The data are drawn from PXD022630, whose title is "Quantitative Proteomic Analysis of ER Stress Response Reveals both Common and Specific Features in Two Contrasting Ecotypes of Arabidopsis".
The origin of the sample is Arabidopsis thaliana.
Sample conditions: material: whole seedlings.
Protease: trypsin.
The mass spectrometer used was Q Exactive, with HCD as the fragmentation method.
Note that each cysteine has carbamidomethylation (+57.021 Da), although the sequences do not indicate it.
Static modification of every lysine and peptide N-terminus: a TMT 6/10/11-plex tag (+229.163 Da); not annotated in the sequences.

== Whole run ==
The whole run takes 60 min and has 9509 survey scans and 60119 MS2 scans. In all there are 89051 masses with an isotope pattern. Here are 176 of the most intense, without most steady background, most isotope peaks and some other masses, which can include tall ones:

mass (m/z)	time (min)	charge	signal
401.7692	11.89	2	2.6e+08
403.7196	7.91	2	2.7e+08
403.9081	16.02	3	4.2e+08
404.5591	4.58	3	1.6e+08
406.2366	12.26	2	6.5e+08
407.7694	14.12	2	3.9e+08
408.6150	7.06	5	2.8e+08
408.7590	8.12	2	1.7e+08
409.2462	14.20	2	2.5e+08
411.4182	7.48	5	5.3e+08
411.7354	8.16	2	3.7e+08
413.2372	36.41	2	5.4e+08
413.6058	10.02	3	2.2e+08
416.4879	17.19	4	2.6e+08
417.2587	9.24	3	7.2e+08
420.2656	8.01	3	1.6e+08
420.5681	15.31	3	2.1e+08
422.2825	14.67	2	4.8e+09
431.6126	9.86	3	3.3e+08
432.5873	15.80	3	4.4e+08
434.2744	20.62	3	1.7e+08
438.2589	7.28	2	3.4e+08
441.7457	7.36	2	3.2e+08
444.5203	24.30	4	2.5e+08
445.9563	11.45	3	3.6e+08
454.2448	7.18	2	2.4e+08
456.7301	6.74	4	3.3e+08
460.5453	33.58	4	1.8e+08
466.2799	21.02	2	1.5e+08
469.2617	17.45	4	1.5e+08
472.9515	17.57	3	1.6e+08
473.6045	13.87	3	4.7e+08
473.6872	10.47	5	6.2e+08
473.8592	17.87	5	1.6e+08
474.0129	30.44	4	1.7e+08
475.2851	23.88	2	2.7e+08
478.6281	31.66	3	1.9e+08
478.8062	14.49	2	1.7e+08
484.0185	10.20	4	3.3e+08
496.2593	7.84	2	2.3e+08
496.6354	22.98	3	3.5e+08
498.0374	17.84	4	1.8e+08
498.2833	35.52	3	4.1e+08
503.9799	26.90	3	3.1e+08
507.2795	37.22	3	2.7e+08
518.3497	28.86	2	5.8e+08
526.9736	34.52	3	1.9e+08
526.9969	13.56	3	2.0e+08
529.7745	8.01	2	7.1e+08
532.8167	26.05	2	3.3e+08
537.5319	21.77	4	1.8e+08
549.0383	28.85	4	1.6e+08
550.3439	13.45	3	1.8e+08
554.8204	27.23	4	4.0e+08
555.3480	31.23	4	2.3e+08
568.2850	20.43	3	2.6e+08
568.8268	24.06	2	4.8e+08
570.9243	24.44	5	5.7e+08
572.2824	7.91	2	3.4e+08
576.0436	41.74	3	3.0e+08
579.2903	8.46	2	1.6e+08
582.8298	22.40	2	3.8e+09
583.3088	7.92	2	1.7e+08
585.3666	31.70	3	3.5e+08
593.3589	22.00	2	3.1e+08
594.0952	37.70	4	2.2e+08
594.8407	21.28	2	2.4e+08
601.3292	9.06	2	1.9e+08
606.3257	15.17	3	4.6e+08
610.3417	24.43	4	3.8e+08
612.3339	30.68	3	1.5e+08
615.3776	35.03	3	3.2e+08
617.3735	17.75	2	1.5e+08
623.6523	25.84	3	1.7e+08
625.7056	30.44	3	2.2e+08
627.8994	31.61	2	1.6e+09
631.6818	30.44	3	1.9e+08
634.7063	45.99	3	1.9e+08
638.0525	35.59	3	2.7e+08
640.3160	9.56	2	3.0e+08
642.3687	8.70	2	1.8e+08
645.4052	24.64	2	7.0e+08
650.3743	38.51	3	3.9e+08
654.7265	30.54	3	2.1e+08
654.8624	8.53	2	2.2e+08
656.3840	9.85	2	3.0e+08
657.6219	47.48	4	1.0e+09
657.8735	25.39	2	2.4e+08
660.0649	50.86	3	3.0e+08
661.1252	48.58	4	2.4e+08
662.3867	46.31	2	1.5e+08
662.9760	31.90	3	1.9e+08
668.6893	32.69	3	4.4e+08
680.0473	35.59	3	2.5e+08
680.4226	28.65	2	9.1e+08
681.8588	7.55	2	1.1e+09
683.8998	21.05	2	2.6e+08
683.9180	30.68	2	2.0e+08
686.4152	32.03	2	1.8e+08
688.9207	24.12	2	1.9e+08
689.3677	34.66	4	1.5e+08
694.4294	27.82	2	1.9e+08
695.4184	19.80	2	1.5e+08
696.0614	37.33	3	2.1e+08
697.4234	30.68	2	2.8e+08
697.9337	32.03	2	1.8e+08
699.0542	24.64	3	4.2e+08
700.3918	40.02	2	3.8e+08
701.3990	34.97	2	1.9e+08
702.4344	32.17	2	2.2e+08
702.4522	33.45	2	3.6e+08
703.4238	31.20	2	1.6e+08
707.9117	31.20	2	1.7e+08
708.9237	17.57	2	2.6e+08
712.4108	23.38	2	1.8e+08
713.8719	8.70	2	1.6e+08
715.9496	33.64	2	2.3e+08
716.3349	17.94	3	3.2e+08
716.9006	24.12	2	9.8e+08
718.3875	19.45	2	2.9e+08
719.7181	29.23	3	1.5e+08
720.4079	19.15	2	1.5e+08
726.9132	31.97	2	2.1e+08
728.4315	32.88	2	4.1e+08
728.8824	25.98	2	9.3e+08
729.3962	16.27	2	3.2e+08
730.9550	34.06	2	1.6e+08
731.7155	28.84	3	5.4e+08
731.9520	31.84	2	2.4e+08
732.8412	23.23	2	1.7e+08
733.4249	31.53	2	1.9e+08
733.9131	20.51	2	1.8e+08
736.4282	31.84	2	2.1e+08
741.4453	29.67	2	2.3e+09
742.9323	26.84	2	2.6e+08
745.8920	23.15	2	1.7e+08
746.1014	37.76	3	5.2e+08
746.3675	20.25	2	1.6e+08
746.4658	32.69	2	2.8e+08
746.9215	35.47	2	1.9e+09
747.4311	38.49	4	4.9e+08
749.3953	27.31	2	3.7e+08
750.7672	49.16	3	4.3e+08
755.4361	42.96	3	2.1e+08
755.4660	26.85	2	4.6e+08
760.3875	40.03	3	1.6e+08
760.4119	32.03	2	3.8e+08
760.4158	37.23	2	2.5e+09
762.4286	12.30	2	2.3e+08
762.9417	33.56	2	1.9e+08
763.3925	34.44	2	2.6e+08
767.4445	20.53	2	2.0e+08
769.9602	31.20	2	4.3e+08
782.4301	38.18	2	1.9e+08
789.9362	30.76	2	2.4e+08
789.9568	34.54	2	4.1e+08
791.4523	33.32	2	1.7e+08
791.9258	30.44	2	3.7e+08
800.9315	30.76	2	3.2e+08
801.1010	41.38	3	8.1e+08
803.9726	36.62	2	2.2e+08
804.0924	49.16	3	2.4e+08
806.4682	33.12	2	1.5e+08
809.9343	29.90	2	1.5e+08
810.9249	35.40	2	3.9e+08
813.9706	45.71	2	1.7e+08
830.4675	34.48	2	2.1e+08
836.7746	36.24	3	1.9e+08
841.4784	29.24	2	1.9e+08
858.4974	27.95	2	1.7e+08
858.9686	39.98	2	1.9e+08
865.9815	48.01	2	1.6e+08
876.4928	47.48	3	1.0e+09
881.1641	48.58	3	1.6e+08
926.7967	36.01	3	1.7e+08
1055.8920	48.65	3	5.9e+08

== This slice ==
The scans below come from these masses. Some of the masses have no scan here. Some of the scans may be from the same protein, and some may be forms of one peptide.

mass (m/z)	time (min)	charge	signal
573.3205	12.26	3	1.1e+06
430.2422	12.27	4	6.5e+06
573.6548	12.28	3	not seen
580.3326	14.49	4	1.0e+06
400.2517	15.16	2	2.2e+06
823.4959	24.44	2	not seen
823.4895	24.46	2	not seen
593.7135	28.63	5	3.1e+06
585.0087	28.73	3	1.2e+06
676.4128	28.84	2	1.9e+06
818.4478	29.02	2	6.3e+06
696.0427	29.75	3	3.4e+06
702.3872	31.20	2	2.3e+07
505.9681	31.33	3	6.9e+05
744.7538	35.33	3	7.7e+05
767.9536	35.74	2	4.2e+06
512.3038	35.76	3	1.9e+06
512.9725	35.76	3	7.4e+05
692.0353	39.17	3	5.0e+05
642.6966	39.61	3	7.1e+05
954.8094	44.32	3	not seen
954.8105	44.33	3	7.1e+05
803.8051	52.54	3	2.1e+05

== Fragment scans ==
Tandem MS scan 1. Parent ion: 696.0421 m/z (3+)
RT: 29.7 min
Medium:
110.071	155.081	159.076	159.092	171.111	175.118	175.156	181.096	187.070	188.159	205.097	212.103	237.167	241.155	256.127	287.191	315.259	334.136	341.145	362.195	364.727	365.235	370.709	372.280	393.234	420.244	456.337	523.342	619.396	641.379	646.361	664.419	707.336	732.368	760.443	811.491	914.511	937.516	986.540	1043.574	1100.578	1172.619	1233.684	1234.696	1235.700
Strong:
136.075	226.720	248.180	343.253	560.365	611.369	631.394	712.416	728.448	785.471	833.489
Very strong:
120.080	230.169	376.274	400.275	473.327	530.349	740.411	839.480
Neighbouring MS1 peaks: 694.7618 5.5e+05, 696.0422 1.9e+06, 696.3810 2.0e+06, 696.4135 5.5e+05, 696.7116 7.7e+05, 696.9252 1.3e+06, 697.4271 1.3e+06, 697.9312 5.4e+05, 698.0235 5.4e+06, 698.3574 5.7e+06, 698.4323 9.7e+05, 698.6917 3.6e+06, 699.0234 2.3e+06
Ranking:
1) GLPNEVFGEEGPTGPK (confidence 0.99)
From: Vacuolar protein sorting-associated protein 62 (At2g44230, A0A654F1S3)
Marked peaks: 120.08 = imm F | 155.08 = internal-GP | 159.08 = internal-TG | 187.07 = internal-GE | 205.10 = internal-FG | 212.10 = internal-PN | 230.17 = tag ion | 237.17 = y2^2+ | 256.13 = internal-GPT | 287.19 = b1 | 334.14 = internal-FGE | 341.15 = internal-PNE | 364.73 = y5^2+ | 365.24 = y5^2+ isotope | 372.28 = a2 | 376.27 = y1 | 393.23 = y6^2+ | 400.28 = b2 | 473.33 = y2 | 530.35 = y3 | 611.37 = b4 | 631.39 = y4 | 712.42 = a5 | 728.45 = y5 | 740.41 = b5 | 785.47 = y6 | 811.49 = a6 | 839.48 = b6 | 914.51 = y7 | 986.54 = b7 | 1043.57 = b8 | 1100.58 = y9 | 1172.62 = b9
Probably mixed in: LIYVDPSK/2 at m/z 696.93, with 456.34 = b2 | 560.37 = y3 | 619.40 = b3 | 833.49 = b5 | 937.52 = y6

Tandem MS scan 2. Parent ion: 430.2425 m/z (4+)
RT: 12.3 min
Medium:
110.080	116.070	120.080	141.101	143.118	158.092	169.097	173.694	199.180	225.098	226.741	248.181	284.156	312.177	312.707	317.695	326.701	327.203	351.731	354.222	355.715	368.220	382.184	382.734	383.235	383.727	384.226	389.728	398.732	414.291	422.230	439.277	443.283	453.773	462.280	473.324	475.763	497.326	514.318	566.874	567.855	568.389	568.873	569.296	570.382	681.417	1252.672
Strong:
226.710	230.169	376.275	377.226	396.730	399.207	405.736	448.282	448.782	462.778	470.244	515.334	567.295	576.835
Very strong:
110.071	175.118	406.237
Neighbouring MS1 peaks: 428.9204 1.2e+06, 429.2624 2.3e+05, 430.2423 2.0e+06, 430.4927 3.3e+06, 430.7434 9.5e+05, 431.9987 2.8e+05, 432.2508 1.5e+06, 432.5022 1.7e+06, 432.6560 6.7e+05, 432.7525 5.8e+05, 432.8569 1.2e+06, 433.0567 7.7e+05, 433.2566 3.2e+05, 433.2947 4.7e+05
Ranking:
1) ALTHTGLIDPASHR (confidence 0.99)
From: hypothetical protein (AXX17_At3g07450, A0A384LA38)
Marked peaks: 110.07 = imm H | 141.10 = internal-PA-28 | 158.09 = y1-17 | 169.10 = internal-PA | 175.12 = y1 | 225.10 = internal-SH | 230.17 = tag ion | 284.16 = y5^2+ | 312.18 = y2 | 317.70 = b4-18^2+ | 326.70 = b4^2+ | 368.22 = b5-18^2+ | 377.23 = b5^2+ | 382.18 = y3-17 | 396.73 = b6-18^2+ | 399.21 = y3 | 405.74 = b6^2+ | 414.29 = b2 | 462.28 = b7^2+ | 470.24 = y4 | 497.33 = b3-18 | 515.33 = b3 | 567.30 = y5

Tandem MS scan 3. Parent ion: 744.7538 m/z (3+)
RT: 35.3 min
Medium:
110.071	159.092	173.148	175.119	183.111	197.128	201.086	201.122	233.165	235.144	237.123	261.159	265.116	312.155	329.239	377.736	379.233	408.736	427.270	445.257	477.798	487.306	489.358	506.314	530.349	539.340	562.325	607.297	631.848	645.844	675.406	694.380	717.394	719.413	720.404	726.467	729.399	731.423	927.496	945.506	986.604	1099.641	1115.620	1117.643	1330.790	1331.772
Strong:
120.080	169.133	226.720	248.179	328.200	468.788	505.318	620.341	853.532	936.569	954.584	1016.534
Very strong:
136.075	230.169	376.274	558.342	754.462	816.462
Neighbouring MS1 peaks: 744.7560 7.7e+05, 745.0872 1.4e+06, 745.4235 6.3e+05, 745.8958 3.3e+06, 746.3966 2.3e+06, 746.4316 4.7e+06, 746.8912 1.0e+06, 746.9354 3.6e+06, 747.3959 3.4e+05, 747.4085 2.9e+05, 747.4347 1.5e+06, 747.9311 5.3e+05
Ranking:
1) SQLPVVTYVAEPVDEK (confidence 0.99)
From: Protein IQ-DOMAIN 32 (IQD32, Q9FXI5)
Marked peaks: 136.08 = imm Y | 169.13 = internal-PV-28 | 183.11 = internal-VT-18 | 197.13 = internal-PV | 201.09 = internal-AE | 201.12 = internal-VT | 230.17 = tag ion | 237.12 = internal-TY-28 | 265.12 = internal-TY | 312.16 = internal-PVD | 376.27 = y1 | 408.74 = y5^2+ | 445.26 = b2 | 487.31 = y2-18 | 505.32 = y2 | 506.31 = y2 isotope | 530.35 = a3 | 558.34 = b3 | 620.34 = y3 | 719.41 = y4 | 720.40 = y4 isotope | 726.47 = a5 | 754.46 = b5 | 816.46 = y5 | 853.53 = b6 | 927.50 = y6-18 | 936.57 = b7-18 | 945.51 = y6 | 954.58 = b7 | 1016.53 = y7 | 1099.64 = b8-18 | 1115.62 = y8 | 1117.64 = b8

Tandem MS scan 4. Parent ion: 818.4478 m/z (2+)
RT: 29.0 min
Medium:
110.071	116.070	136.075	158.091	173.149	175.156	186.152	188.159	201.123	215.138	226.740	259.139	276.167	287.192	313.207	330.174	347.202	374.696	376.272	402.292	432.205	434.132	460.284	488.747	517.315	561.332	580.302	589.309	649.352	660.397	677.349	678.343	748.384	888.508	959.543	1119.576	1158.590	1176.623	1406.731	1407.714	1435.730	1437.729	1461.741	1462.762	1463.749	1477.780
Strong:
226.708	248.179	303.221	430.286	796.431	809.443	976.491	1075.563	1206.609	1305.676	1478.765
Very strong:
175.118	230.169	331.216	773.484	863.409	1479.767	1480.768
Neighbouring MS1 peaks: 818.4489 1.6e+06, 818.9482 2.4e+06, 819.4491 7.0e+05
Ranking:
1) TVSCADIVTLATR (confidence 0.65)
2) TVSCADIVTIATR (confidence 0.30)
Mass alone cannot separate the I and L versions.
From: Peroxidase 57 (PER57, Q43729) (or a close relative)
Marked peaks for the leading candidate: 158.09 = y1-17 | 175.12 = y1 | 201.12 = internal-VT | 215.14 = internal-TL | 230.17 = tag ion | 259.14 = y2-17 | 276.17 = y2 | 303.22 = a1 | 330.17 = y3-17 | 331.22 = b1 | 347.20 = y3 | 402.29 = a2 | 430.29 = b2 | 434.13 = internal-SCAD | 460.28 = y4 | 517.32 = b3 | 561.33 = y5 | 649.35 = a4 | 660.40 = y6 | 677.35 = b4 | 678.34 = b4 isotope | 748.38 = b5 | 773.48 = y7 | 809.44 = parent-18^2+ | 863.41 = b6 | 888.51 = y8 | 959.54 = y9 | 976.49 = b7 | 1075.56 = b8 | 1119.58 = y10 | 1158.59 = b9-18 | 1206.61 = y11 | 1305.68 = y12

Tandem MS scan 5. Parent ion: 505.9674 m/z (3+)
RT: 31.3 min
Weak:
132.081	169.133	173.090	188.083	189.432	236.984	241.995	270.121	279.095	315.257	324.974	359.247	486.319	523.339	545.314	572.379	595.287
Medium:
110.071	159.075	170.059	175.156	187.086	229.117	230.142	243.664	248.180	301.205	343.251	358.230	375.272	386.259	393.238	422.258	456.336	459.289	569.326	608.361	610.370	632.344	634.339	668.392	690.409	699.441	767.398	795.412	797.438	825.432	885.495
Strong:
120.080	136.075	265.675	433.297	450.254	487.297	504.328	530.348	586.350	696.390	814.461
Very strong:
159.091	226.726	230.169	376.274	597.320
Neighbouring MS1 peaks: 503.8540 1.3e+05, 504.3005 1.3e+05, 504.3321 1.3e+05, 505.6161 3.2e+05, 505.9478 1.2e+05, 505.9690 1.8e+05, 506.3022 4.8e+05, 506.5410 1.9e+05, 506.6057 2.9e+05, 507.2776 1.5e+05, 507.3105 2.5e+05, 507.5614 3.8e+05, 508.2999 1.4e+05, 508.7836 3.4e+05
Ranking:
1) AWVLDATPGK (confidence 0.99)
From: hypothetical protein (AN1_LOCUS17585, A0A654FMQ8)
Marked peaks: 159.09 = imm W | 173.09 = internal-AT | 229.12 = internal-LD | 230.17 = tag ion | 265.68 = y3^2+ | 301.21 = b1 | 359.25 = y1-17 | 376.27 = y1 | 433.30 = y2 | 459.29 = a2 | 487.30 = b2 | 530.35 = y3 | 586.35 = b3 | 608.36 = y9^2+ | 699.44 = b4 | 814.46 = b5 | 885.50 = b6

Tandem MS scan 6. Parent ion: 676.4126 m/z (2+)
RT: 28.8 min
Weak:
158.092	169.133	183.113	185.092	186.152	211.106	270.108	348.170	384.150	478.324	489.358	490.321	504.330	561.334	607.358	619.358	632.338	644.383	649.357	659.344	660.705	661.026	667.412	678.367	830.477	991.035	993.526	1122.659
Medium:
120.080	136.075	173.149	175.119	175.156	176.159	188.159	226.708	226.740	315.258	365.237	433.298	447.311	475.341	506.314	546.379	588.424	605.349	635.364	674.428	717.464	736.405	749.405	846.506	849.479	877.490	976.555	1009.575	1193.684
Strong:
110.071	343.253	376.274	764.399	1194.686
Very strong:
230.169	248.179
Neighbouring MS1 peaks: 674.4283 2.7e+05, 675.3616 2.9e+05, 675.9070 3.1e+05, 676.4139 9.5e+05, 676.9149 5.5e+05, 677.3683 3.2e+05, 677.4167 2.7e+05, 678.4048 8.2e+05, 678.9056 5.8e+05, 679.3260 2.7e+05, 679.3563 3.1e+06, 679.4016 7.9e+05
Ranking:
1) LYEEIVK (confidence 0.65)
2) LYEELVK (confidence 0.35)
Mass alone cannot separate the I and L versions.
From: Signal recognition particle subunit SRP72 (At1g67680, Q9FXD4)
Marked peaks for the leading candidate: 136.08 = imm Y | 230.17 = tag ion | 315.26 = a1 | 343.25 = b1 | 376.27 = y1 | 475.34 = y2 | 478.32 = a2 | 506.31 = b2 | 588.42 = y3 | 607.36 = a3 | 635.36 = b3 | 667.41 = parent-18^2+ | 717.46 = y4 | 736.41 = a4 | 764.40 = b4 | 846.51 = y5 | 849.48 = a5 | 877.49 = b5 | 976.56 = b6 | 1009.58 = y6

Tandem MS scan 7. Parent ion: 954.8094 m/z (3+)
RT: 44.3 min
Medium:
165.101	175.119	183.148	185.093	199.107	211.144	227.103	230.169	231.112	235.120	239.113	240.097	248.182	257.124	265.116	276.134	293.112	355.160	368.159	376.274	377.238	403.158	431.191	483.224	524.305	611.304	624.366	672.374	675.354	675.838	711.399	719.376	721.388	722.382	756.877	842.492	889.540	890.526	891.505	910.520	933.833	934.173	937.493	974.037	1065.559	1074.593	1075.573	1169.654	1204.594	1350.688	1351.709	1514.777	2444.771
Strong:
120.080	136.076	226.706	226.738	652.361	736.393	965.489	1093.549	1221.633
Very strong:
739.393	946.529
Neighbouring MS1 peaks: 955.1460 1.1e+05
Ranking:
1) FFQSPEQQQYEFQPLPTSYLR (confidence 0.99)
From: Gb|AAF19572.1 (Q9FF64)
Marked peaks: 120.08 = imm F | 136.08 = imm Y | 175.12 = y1 | 183.15 = internal-PL-28 | 185.09 = internal-SP | 199.11 = internal-PT | 211.14 = internal-PL | 227.10 = internal-PE | 230.17 = tag ion | 257.12 = internal-QQ | 265.12 = internal-YE-28 | 276.13 = internal-FQ | 293.11 = internal-YE | 355.16 = internal-PEQ | 377.24 = b1 | 483.22 = internal-PEQQ | 524.31 = b2 | 624.37 = a3 | 652.36 = b3 | 711.40 = a4 | 719.38 = y6-17 | 721.39 = b4-18 | 722.38 = b4-18 isotope | 736.39 = y6 | 739.39 = b4 | 937.49 = a6 | 946.53 = y8 | 965.49 = b6 | 1065.56 = a7 | 1074.59 = y9 | 1093.55 = b7 | 1204.59 = b8-17 | 1350.69 = y11 | 1351.71 = y11 isotope

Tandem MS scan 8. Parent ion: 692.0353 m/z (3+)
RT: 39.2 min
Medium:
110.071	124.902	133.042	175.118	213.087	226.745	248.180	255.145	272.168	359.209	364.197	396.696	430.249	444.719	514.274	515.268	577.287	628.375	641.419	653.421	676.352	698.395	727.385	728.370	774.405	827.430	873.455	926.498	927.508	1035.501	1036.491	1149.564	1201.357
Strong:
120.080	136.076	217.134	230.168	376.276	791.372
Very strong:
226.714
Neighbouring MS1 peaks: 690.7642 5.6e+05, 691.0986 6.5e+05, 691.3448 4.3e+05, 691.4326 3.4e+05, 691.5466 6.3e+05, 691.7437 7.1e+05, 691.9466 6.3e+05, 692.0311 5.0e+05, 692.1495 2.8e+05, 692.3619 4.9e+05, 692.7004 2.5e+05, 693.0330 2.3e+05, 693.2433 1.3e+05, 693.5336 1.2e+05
Ranking:
1) EAM(ox)VDPFLVEALQNPR (confidence 0.90)
From: Gb|AAF19572.1 (Q9FF64)
Marked peaks: 120.08 = imm F | 175.12 = y1 | 230.17 = tag ion | 255.15 = y2-17 | 272.17 = y2 | 359.21 = b1 | 430.25 = b2 | 514.27 = y4 | 577.29 = b3 | 676.35 = b4 | 698.40 = y6 | 727.39 = b5-64 | 791.37 = b5 | 827.43 = y7 | 926.50 = y8 | 1035.50 = b7 | 1036.49 = b7 isotope

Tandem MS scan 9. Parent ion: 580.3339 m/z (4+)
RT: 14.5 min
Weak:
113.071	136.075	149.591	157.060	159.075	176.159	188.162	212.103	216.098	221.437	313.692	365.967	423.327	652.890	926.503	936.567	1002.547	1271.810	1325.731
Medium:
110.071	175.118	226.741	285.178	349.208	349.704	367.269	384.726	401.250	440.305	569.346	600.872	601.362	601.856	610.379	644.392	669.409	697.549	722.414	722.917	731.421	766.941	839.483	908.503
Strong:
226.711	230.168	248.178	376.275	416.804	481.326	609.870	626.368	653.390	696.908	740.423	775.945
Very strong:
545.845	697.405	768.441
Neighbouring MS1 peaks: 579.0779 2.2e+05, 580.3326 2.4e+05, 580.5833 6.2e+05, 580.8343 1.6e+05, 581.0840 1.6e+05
Ranking:
1) PIEGAAASSSQEEVKK (confidence 0.99)
From: Signal recognition particle subunit SRP72 (At1g67680, Q9FXD4)
Marked peaks: 159.08 = internal-AS | 216.10 = internal-SQ | 230.17 = tag ion | 367.27 = y2^2+ | 376.28 = y1 | 416.80 = y3^2+ | 440.31 = b2 | 481.33 = y4^2+ | 545.85 = y5^2+ | 569.35 = b3 | 600.87 = y6-18^2+ | 601.36 = y6-17^2+ | 601.86 = y6-17^2+ isotope | 609.87 = y6^2+ | 610.38 = y6^2+ isotope | 626.37 = b4 | 644.39 = y7-18^2+ | 653.39 = y7^2+ | 669.41 = a5 | 696.91 = y8^2+ | 697.41 = b5 | 731.42 = y9-18^2+ | 740.42 = y9^2+ | 766.94 = y10-18^2+ | 768.44 = b6 | 775.95 = y10^2+ | 839.48 = b7 | 908.50 = b8-18 | 926.50 = b8

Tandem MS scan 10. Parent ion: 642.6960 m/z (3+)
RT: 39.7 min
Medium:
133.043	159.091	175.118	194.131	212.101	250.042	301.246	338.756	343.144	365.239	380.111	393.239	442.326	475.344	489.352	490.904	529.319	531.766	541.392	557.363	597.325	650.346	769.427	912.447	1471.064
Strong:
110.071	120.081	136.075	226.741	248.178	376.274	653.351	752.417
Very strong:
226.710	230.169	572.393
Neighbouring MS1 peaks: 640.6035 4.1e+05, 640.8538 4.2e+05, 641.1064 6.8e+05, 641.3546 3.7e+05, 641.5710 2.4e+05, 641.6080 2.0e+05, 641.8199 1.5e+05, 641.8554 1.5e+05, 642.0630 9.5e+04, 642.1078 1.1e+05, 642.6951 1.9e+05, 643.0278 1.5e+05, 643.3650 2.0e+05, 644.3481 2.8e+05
Ranking:
1) YPYVCLSEIPVK (confidence 0.95)
From: Gb|AAF19572.1 (Q9FF64)
Marked peaks: 133.04 = imm C(cam) | 136.08 = imm Y | 230.17 = tag ion | 365.24 = a1 | 376.27 = y1 | 393.24 = b1 | 475.34 = y2 | 572.39 = y3 | 653.35 = b3 | 752.42 = b4 | 912.45 = b5

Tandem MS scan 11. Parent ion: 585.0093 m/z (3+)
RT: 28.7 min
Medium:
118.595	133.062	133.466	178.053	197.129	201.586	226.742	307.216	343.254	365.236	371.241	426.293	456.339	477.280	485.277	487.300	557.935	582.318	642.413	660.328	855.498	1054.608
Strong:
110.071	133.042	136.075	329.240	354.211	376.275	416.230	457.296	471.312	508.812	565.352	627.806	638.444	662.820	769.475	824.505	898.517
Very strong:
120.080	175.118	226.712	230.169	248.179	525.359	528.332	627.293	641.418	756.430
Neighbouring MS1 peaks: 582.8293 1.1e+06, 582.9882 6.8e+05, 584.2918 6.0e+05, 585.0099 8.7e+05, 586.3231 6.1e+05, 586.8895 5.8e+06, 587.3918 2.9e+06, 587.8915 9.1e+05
Ranking:
1) VQAIQEVGLTNPVR (confidence 0.99)
From: Uncharacterized protein (AXX17_At1g42960, A0A178WGN3)
Marked peaks: 175.12 = y1 | 230.17 = tag ion | 329.24 = b1 | 354.21 = y3-17 | 371.24 = y3 | 457.30 = b2 | 485.28 = y4 | 528.33 = b3 | 641.42 = b4 | 642.41 = b4 isotope | 756.43 = y7 | 769.48 = b5 | 855.50 = y8 | 898.52 = b6 | 1054.61 = b8

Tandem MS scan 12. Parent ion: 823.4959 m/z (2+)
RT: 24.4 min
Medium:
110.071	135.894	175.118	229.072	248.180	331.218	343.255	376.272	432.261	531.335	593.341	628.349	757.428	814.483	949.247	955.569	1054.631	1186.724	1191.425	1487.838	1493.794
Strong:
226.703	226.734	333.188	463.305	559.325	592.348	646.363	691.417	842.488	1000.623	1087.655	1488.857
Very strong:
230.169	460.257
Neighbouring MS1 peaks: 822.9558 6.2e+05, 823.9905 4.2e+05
Ranking:
1) TEVSPVIVESK (confidence 0.90)
From: Protein IQ-DOMAIN 32 (IQD32, Q9FXI5)
Marked peaks: 230.17 = tag ion | 331.22 = b1 | 376.27 = y1 | 432.26 = a2 | 460.26 = b2 | 463.31 = y2 | 531.34 = a3 | 559.33 = b3 | 592.35 = y3 | 593.34 = y3 isotope | 628.35 = b4-18 | 646.36 = b4 | 691.42 = y4 | 814.48 = parent-18^2+ | 842.49 = b6 | 955.57 = b7 | 1000.62 = y7 | 1054.63 = b8 | 1087.66 = y8 | 1186.72 = y9

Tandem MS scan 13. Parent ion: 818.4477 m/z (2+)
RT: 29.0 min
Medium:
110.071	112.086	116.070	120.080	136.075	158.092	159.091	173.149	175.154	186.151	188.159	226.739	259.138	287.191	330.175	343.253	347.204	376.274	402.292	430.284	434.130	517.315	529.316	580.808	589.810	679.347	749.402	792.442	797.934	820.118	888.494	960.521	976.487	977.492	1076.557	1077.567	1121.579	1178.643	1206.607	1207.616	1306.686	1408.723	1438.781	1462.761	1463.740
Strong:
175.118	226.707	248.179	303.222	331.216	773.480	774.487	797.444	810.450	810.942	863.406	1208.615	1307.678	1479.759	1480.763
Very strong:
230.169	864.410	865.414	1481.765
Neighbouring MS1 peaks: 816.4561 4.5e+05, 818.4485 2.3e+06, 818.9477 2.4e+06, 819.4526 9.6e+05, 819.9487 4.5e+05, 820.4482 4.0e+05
Ranking:
1) TVSCADIVTLATR (confidence 0.65)
2) TVSCADIVTIATR (confidence 0.30)
Mass alone cannot separate the I and L versions.
From: Peroxidase 57 (PER57, Q43729) (or a close relative)
Marked peaks for the leading candidate: 112.09 = imm R-17 | 158.09 = y1-17 | 175.12 = y1 | 230.17 = tag ion | 259.14 = y2-17 | 303.22 = a1 | 330.18 = y3-17 | 331.22 = b1 | 347.20 = y3 | 402.29 = a2 | 430.28 = b2 | 434.13 = internal-SCAD | 517.32 = b3 | 773.48 = y7 | 863.41 = b6 | 976.49 = b7 | 1206.61 = y11

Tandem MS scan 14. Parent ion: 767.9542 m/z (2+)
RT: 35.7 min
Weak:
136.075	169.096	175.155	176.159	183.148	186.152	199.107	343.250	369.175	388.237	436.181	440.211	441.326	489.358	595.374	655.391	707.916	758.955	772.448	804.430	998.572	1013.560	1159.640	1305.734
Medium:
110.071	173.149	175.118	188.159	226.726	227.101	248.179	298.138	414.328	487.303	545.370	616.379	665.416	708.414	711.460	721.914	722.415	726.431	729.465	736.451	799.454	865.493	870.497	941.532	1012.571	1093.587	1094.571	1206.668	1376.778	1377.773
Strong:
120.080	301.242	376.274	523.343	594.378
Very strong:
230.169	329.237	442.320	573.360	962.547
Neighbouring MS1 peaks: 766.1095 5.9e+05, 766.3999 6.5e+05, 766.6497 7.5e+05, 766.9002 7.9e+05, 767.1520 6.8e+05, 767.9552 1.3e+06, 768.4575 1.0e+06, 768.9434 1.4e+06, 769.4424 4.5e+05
Ranking:
1) VLMPEAAAFK (confidence 0.99)
From: Signal recognition particle subunit SRP72 (At1g67680, Q9FXD4)
Marked peaks: 120.08 = imm F | 199.11 = internal-PE-28 | 227.10 = internal-PE | 230.17 = tag ion | 298.14 = internal-PEA | 301.24 = a1 | 329.24 = b1 | 369.18 = internal-PEAA | 376.27 = y1 | 414.33 = a2 | 440.21 = internal-PEAAA | 442.32 = b2 | 523.34 = y2 | 545.37 = a3 | 573.36 = b3 | 594.38 = y3 | 595.37 = y3 isotope | 665.42 = y4 | 736.45 = y5 | 758.96 = parent-18^2+ | 799.45 = b5 | 865.49 = y6 | 870.50 = b6 | 941.53 = b7 | 962.55 = y7 | 1012.57 = b8 | 1013.56 = b8 isotope | 1093.59 = y8 | 1159.64 = b9 | 1206.67 = y9

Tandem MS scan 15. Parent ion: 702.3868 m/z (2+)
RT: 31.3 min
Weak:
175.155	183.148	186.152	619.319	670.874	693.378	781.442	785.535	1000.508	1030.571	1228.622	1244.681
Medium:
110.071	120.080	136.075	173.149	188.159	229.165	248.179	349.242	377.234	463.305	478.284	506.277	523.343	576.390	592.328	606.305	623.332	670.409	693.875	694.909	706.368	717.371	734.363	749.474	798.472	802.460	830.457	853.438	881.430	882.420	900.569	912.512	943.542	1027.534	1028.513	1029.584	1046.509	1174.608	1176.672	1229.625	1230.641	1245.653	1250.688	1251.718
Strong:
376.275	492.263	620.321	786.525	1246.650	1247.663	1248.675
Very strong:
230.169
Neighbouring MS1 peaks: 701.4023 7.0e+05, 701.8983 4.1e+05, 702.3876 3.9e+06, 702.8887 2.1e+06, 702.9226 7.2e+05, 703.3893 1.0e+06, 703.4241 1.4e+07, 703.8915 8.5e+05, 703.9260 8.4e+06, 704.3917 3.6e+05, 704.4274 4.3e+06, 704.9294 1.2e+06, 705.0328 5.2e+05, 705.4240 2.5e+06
Ranking:
1) FDNQFFK (confidence 0.99)
From: Peroxidase 57 (PER57, Q43729)
Marked peaks: 120.08 = imm F | 230.17 = tag ion | 349.24 = a1 | 376.28 = y1 | 377.23 = b1 | 492.26 = b2 | 523.34 = y2 | 606.31 = b3 | 670.41 = y3 | 693.38 = parent-18^2+ | 693.88 = parent-17^2+ | 706.37 = a4 | 734.36 = b4 | 781.44 = y4-17 | 798.47 = y4 | 853.44 = a5 | 881.43 = b5 | 882.42 = b5 isotope | 912.51 = y5 | 1000.51 = a6 | 1027.53 = y6 | 1028.51 = b6

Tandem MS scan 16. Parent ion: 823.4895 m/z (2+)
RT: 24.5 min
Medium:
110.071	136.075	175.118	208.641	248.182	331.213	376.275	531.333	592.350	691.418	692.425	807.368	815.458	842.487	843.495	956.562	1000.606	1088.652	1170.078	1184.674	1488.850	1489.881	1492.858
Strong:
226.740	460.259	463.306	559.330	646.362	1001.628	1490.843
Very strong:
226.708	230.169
The same precursor as scan 12 and at about the same time. The peaks in common include that scan's b3, b4, b6, y1, y2, y3, y4 and y7.
Ranking:
1) TEVSPVIVESK (confidence 0.99)
From: Protein IQ-DOMAIN 32 (IQD32, Q9FXI5)
Marked peaks: 230.17 = tag ion | 331.21 = b1 | 376.28 = y1 | 460.26 = b2 | 463.31 = y2 | 531.33 = a3 | 559.33 = b3 | 592.35 = y3 | 646.36 = b4 | 691.42 = y4 | 842.49 = b6 | 1000.61 = y7

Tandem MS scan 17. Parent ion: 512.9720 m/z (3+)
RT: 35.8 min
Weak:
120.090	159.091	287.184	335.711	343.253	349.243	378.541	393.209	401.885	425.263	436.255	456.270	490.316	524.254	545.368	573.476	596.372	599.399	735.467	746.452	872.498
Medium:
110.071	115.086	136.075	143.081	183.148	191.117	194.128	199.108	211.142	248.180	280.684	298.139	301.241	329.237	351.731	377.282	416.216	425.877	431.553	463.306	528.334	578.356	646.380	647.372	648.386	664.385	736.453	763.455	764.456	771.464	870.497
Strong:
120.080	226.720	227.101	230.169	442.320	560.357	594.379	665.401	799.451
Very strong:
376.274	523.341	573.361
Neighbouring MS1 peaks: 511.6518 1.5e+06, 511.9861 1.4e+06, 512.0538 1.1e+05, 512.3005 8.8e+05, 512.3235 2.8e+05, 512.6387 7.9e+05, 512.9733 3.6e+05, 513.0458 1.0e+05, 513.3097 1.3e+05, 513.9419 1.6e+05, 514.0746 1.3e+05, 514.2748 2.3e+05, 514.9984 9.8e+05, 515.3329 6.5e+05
Ranking:
1) VLMPEAAAFK at M+2 (confidence 0.99)
From: Signal recognition particle subunit SRP72 (At1g67680, Q9FXD4)
Marked peaks: 115.09 = internal-AA-28 | 120.08 = imm F | 143.08 = internal-AA | 199.11 = internal-PE-28 | 227.10 = internal-PE | 230.17 = tag ion | 298.14 = internal-PEA | 301.24 = a1 | 329.24 = b1 | 376.27 = y1 | 377.28 = y1 isotope | 442.32 = b2 | 523.34 = y2 | 545.37 = a3 | 573.36 = b3 | 594.38 = y3 | 648.39 = y4-17 | 736.45 = y5 | 771.46 = a5 | 799.45 = b5 | 870.50 = b6

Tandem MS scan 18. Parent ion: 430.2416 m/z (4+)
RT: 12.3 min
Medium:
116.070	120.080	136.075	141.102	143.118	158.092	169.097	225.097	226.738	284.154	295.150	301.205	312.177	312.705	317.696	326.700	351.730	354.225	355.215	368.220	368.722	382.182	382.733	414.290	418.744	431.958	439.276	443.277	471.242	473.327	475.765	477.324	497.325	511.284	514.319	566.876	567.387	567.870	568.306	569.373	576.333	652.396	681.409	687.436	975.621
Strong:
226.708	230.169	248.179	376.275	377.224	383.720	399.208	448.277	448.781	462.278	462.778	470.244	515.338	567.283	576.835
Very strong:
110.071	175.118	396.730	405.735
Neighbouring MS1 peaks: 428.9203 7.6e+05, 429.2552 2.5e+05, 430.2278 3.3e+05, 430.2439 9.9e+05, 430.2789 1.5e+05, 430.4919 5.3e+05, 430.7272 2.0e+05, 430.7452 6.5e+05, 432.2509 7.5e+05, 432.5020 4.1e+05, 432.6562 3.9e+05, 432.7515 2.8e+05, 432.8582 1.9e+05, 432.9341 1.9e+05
The same precursor as scan 2 and at about the same time. The peaks in common include that scan's b5^2+, b6^2+, b7^2+, y1, y2, y3, y4 and y5^2+.
Ranking:
1) ALTHTGLIDPASHR (confidence 0.99)
From: hypothetical protein (AXX17_At3g07450, A0A384LA38)
Marked peaks: 110.07 = imm H | 141.10 = internal-PA-28 | 158.09 = y1-17 | 169.10 = internal-PA | 175.12 = y1 | 225.10 = internal-SH | 230.17 = tag ion | 284.15 = y5^2+ | 295.15 = y2-17 | 301.21 = b1 | 312.18 = y2 | 317.70 = b4-18^2+ | 326.70 = b4^2+ | 368.22 = b5-18^2+ | 377.22 = b5^2+ | 382.18 = y3-17 | 396.73 = b6-18^2+ | 399.21 = y3 | 405.74 = b6^2+ | 414.29 = b2 | 462.28 = b7^2+ | 470.24 = y4 | 471.24 = y4 isotope | 497.33 = b3-18 | 515.34 = b3 | 576.33 = b9^2+ | 652.40 = b4

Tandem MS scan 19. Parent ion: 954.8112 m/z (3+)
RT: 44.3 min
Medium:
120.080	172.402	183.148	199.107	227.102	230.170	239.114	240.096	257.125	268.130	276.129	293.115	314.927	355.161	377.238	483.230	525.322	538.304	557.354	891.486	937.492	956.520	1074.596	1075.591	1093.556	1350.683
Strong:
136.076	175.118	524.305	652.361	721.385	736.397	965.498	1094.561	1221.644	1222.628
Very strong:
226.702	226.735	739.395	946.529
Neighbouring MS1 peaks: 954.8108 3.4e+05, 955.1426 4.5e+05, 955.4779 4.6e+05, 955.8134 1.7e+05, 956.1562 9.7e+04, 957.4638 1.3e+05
The same precursor as scan 7 and at about the same time. Recurring here: scan 7's b4, b6, b7, y1, y6, y8, y9 and y11.
Ranking:
1) FFQSPEQQQYEFQPLPTSYLR (confidence 0.99)
From: Gb|AAF19572.1 (Q9FF64)
Marked peaks: 120.08 = imm F | 136.08 = imm Y | 175.12 = y1 | 199.11 = internal-PT | 227.10 = internal-PE | 230.17 = tag ion | 257.13 = internal-QQ | 276.13 = internal-FQ | 293.12 = internal-YE | 355.16 = internal-PEQ | 377.24 = b1 | 524.31 = b2 | 538.30 = y4 | 652.36 = b3 | 721.39 = b4-18 | 736.40 = y6 | 739.40 = b4 | 937.49 = a6 | 946.53 = y8 | 965.50 = b6 | 1074.60 = y9 | 1093.56 = b7 | 1094.56 = b7 isotope | 1350.68 = y11

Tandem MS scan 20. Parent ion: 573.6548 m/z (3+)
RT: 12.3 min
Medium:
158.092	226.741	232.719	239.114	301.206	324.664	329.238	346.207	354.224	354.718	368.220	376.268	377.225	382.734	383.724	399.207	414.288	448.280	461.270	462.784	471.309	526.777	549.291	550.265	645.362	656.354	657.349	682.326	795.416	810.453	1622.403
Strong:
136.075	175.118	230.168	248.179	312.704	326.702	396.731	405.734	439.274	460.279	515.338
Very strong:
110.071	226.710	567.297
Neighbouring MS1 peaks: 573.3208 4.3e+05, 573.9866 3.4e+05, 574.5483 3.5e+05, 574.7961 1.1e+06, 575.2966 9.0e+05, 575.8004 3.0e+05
Ranking:
1) ALTHTGLIDPASHR at M+1 (confidence 0.99)
From: hypothetical protein (AXX17_At3g07450, A0A384LA38)
Marked peaks: 110.07 = imm H | 158.09 = y1-17 | 175.12 = y1 | 230.17 = tag ion | 239.11 = internal-TH | 301.21 = b1 | 326.70 = b4^2+ | 368.22 = b5-18^2+ | 377.23 = b5^2+ | 396.73 = b6-18^2+ | 399.21 = y3 | 405.73 = b6^2+ | 414.29 = b2 | 515.34 = b3 | 549.29 = y5-18 | 550.27 = y5-17 | 567.30 = y5 | 682.33 = y6 | 795.42 = y7 | 810.45 = b6

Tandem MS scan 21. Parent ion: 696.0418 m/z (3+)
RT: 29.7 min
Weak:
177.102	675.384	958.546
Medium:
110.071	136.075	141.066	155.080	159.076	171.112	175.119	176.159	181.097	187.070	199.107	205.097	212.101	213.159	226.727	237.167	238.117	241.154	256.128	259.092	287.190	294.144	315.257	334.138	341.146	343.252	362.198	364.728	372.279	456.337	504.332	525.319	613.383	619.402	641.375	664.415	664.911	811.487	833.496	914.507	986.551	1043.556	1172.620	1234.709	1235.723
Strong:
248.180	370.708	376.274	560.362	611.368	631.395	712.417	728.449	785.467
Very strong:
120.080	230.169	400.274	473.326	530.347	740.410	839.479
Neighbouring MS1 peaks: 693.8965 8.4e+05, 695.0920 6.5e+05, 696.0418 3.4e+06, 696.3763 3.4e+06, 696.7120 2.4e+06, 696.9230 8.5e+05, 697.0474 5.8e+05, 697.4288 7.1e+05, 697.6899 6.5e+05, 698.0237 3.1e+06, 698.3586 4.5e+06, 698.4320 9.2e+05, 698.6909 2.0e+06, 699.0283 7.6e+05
Same precursor as scan 1 and at about the same time. Shared peaks include scan 1's y2, y2^2+, y3, y4, y5, y5^2+, y6 and y7.
Ranking:
1) GLPNEVFGEEGPTGPK (confidence 0.99)
From: Vacuolar protein sorting-associated protein 62 (At2g44230, A0A654F1S3)
Marked peaks: 120.08 = imm F | 141.07 = internal-TG-18 | 155.08 = internal-GP | 159.08 = internal-TG | 171.11 = internal-PT-28 | 177.10 = internal-FG-28 | 181.10 = internal-PT-18 | 187.07 = internal-GE | 199.11 = internal-PT | 205.10 = internal-FG | 212.10 = internal-PN | 230.17 = tag ion | 237.17 = y2^2+ | 238.12 = internal-GPT-18 | 256.13 = internal-GPT | 259.09 = internal-EE | 287.19 = b1 | 334.14 = internal-FGE | 341.15 = internal-PNE | 364.73 = y5^2+ | 372.28 = a2 | 376.27 = y1 | 400.27 = b2 | 473.33 = y2 | 530.35 = y3 | 611.37 = b4 | 613.38 = y4-18 | 631.40 = y4 | 712.42 = a5 | 728.45 = y5 | 740.41 = b5 | 785.47 = y6 | 811.49 = a6 | 839.48 = b6 | 914.51 = y7 | 958.55 = a7 | 986.55 = b7 | 1043.56 = parent^2+ | 1172.62 = b9
Probably mixed in: LIYVDPSK/2 at m/z 696.93, with 456.34 = b2 | 560.36 = y3 | 619.40 = b3 | 675.38 = y4 | 833.50 = b5

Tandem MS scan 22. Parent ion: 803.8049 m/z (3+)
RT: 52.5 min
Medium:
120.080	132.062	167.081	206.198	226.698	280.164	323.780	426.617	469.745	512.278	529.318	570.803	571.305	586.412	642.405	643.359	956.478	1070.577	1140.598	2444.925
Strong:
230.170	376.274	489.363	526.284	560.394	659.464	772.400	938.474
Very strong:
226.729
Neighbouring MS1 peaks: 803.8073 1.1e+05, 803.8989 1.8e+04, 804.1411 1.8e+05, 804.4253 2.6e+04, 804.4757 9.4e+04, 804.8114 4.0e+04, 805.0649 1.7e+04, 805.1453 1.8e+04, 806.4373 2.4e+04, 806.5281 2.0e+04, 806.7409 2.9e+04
Ranking:
1) NLADEPSLAVAVNNLVALK (confidence 0.90)
From: Signal recognition particle subunit SRP72 (At1g67680, Q9FXD4)
Marked peaks: 230.17 = tag ion | 376.27 = y1 | 489.36 = y2 | 560.39 = y3 | 643.36 = b4 | 659.46 = y4 | 772.40 = b5 | 938.47 = b7-18 | 956.48 = b7 | 1140.60 = b9

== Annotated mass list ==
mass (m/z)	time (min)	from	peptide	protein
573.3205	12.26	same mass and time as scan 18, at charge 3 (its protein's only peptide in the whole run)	ALTHTGLIDPASHR	hypothetical protein (A0A384LA38) (rests on one peptide)
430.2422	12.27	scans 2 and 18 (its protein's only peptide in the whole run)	ALTHTGLIDPASHR	hypothetical protein (A0A384LA38) (rests on one peptide)
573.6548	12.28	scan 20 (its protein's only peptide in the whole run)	ALTHTGLIDPASHR at M+1	hypothetical protein (A0A384LA38) (rests on one peptide)
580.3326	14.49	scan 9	PIEGAAASSSQEEVKK	Signal recognition particle subunit SRP72 (Q9FXD4)
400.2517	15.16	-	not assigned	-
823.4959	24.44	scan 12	TEVSPVIVESK	IQD32
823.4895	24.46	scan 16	TEVSPVIVESK	IQD32
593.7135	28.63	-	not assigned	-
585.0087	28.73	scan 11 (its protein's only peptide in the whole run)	VQAIQEVGLTNPVR	Uncharacterized protein (A0A178WGN3) (rests on one peptide)
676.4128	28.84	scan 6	LYEEIVK (I or L uncertain)	Signal recognition particle subunit SRP72 (Q9FXD4)
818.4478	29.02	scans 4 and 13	TVSCADIVTLATR (I or L uncertain)	PER57 (or a close relative)
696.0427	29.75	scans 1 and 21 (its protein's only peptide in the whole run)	GLPNEVFGEEGPTGPK	Vacuolar protein sorting-associated protein 62 (A0A654F1S3) (rests on one peptide)
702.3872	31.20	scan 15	FDNQFFK	PER57
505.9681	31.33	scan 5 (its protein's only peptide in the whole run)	AWVLDATPGK	hypothetical protein (A0A654FMQ8) (rests on one peptide)
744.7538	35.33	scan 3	SQLPVVTYVAEPVDEK	IQD32
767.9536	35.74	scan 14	VLMPEAAAFK	Signal recognition particle subunit SRP72 (Q9FXD4)
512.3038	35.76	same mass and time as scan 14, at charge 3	VLMPEAAAFK	Signal recognition particle subunit SRP72 (Q9FXD4)
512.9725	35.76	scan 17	VLMPEAAAFK at M+2	Signal recognition particle subunit SRP72 (Q9FXD4)
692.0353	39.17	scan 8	EAM(ox)VDPFLVEALQNPR	Gb|AAF19572.1 (Q9FF64)
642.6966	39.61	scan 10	YPYVCLSEIPVK	Gb|AAF19572.1 (Q9FF64)
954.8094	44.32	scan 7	FFQSPEQQQYEFQPLPTSYLR	Gb|AAF19572.1 (Q9FF64)
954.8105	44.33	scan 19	FFQSPEQQQYEFQPLPTSYLR	Gb|AAF19572.1 (Q9FF64)
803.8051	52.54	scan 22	NLADEPSLAVAVNNLVALK	Signal recognition particle subunit SRP72 (Q9FXD4)

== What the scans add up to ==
- Scans 3, 12 and 16: 2 peptides of Protein IQ-DOMAIN 32 (IQD32, Q9FXI5). These scans cover residues 101-116 and 139-149 of its 794 residues.
- Scans 4, 13 and 15: 2 peptides of Peroxidase 57 (PER57, Q43729). These scans cover residues 112-124 and 240-246 of its 313 residues. 1 of the peptides could also come from a close relative.
- Scans 6, 9, 14, 17 and 22: 4 peptides of Signal recognition particle subunit SRP72 (At1g67680, Q9FXD4). These scans cover residues 272-290, 473-482, 494-500 and 552-567 of its 664 residues.
- Scans 7, 8, 10 and 19: 3 peptides of Gb|AAF19572.1 (Q9FF64). These scans cover residues 8-23, 38-58 and 97-108 of its 343 residues.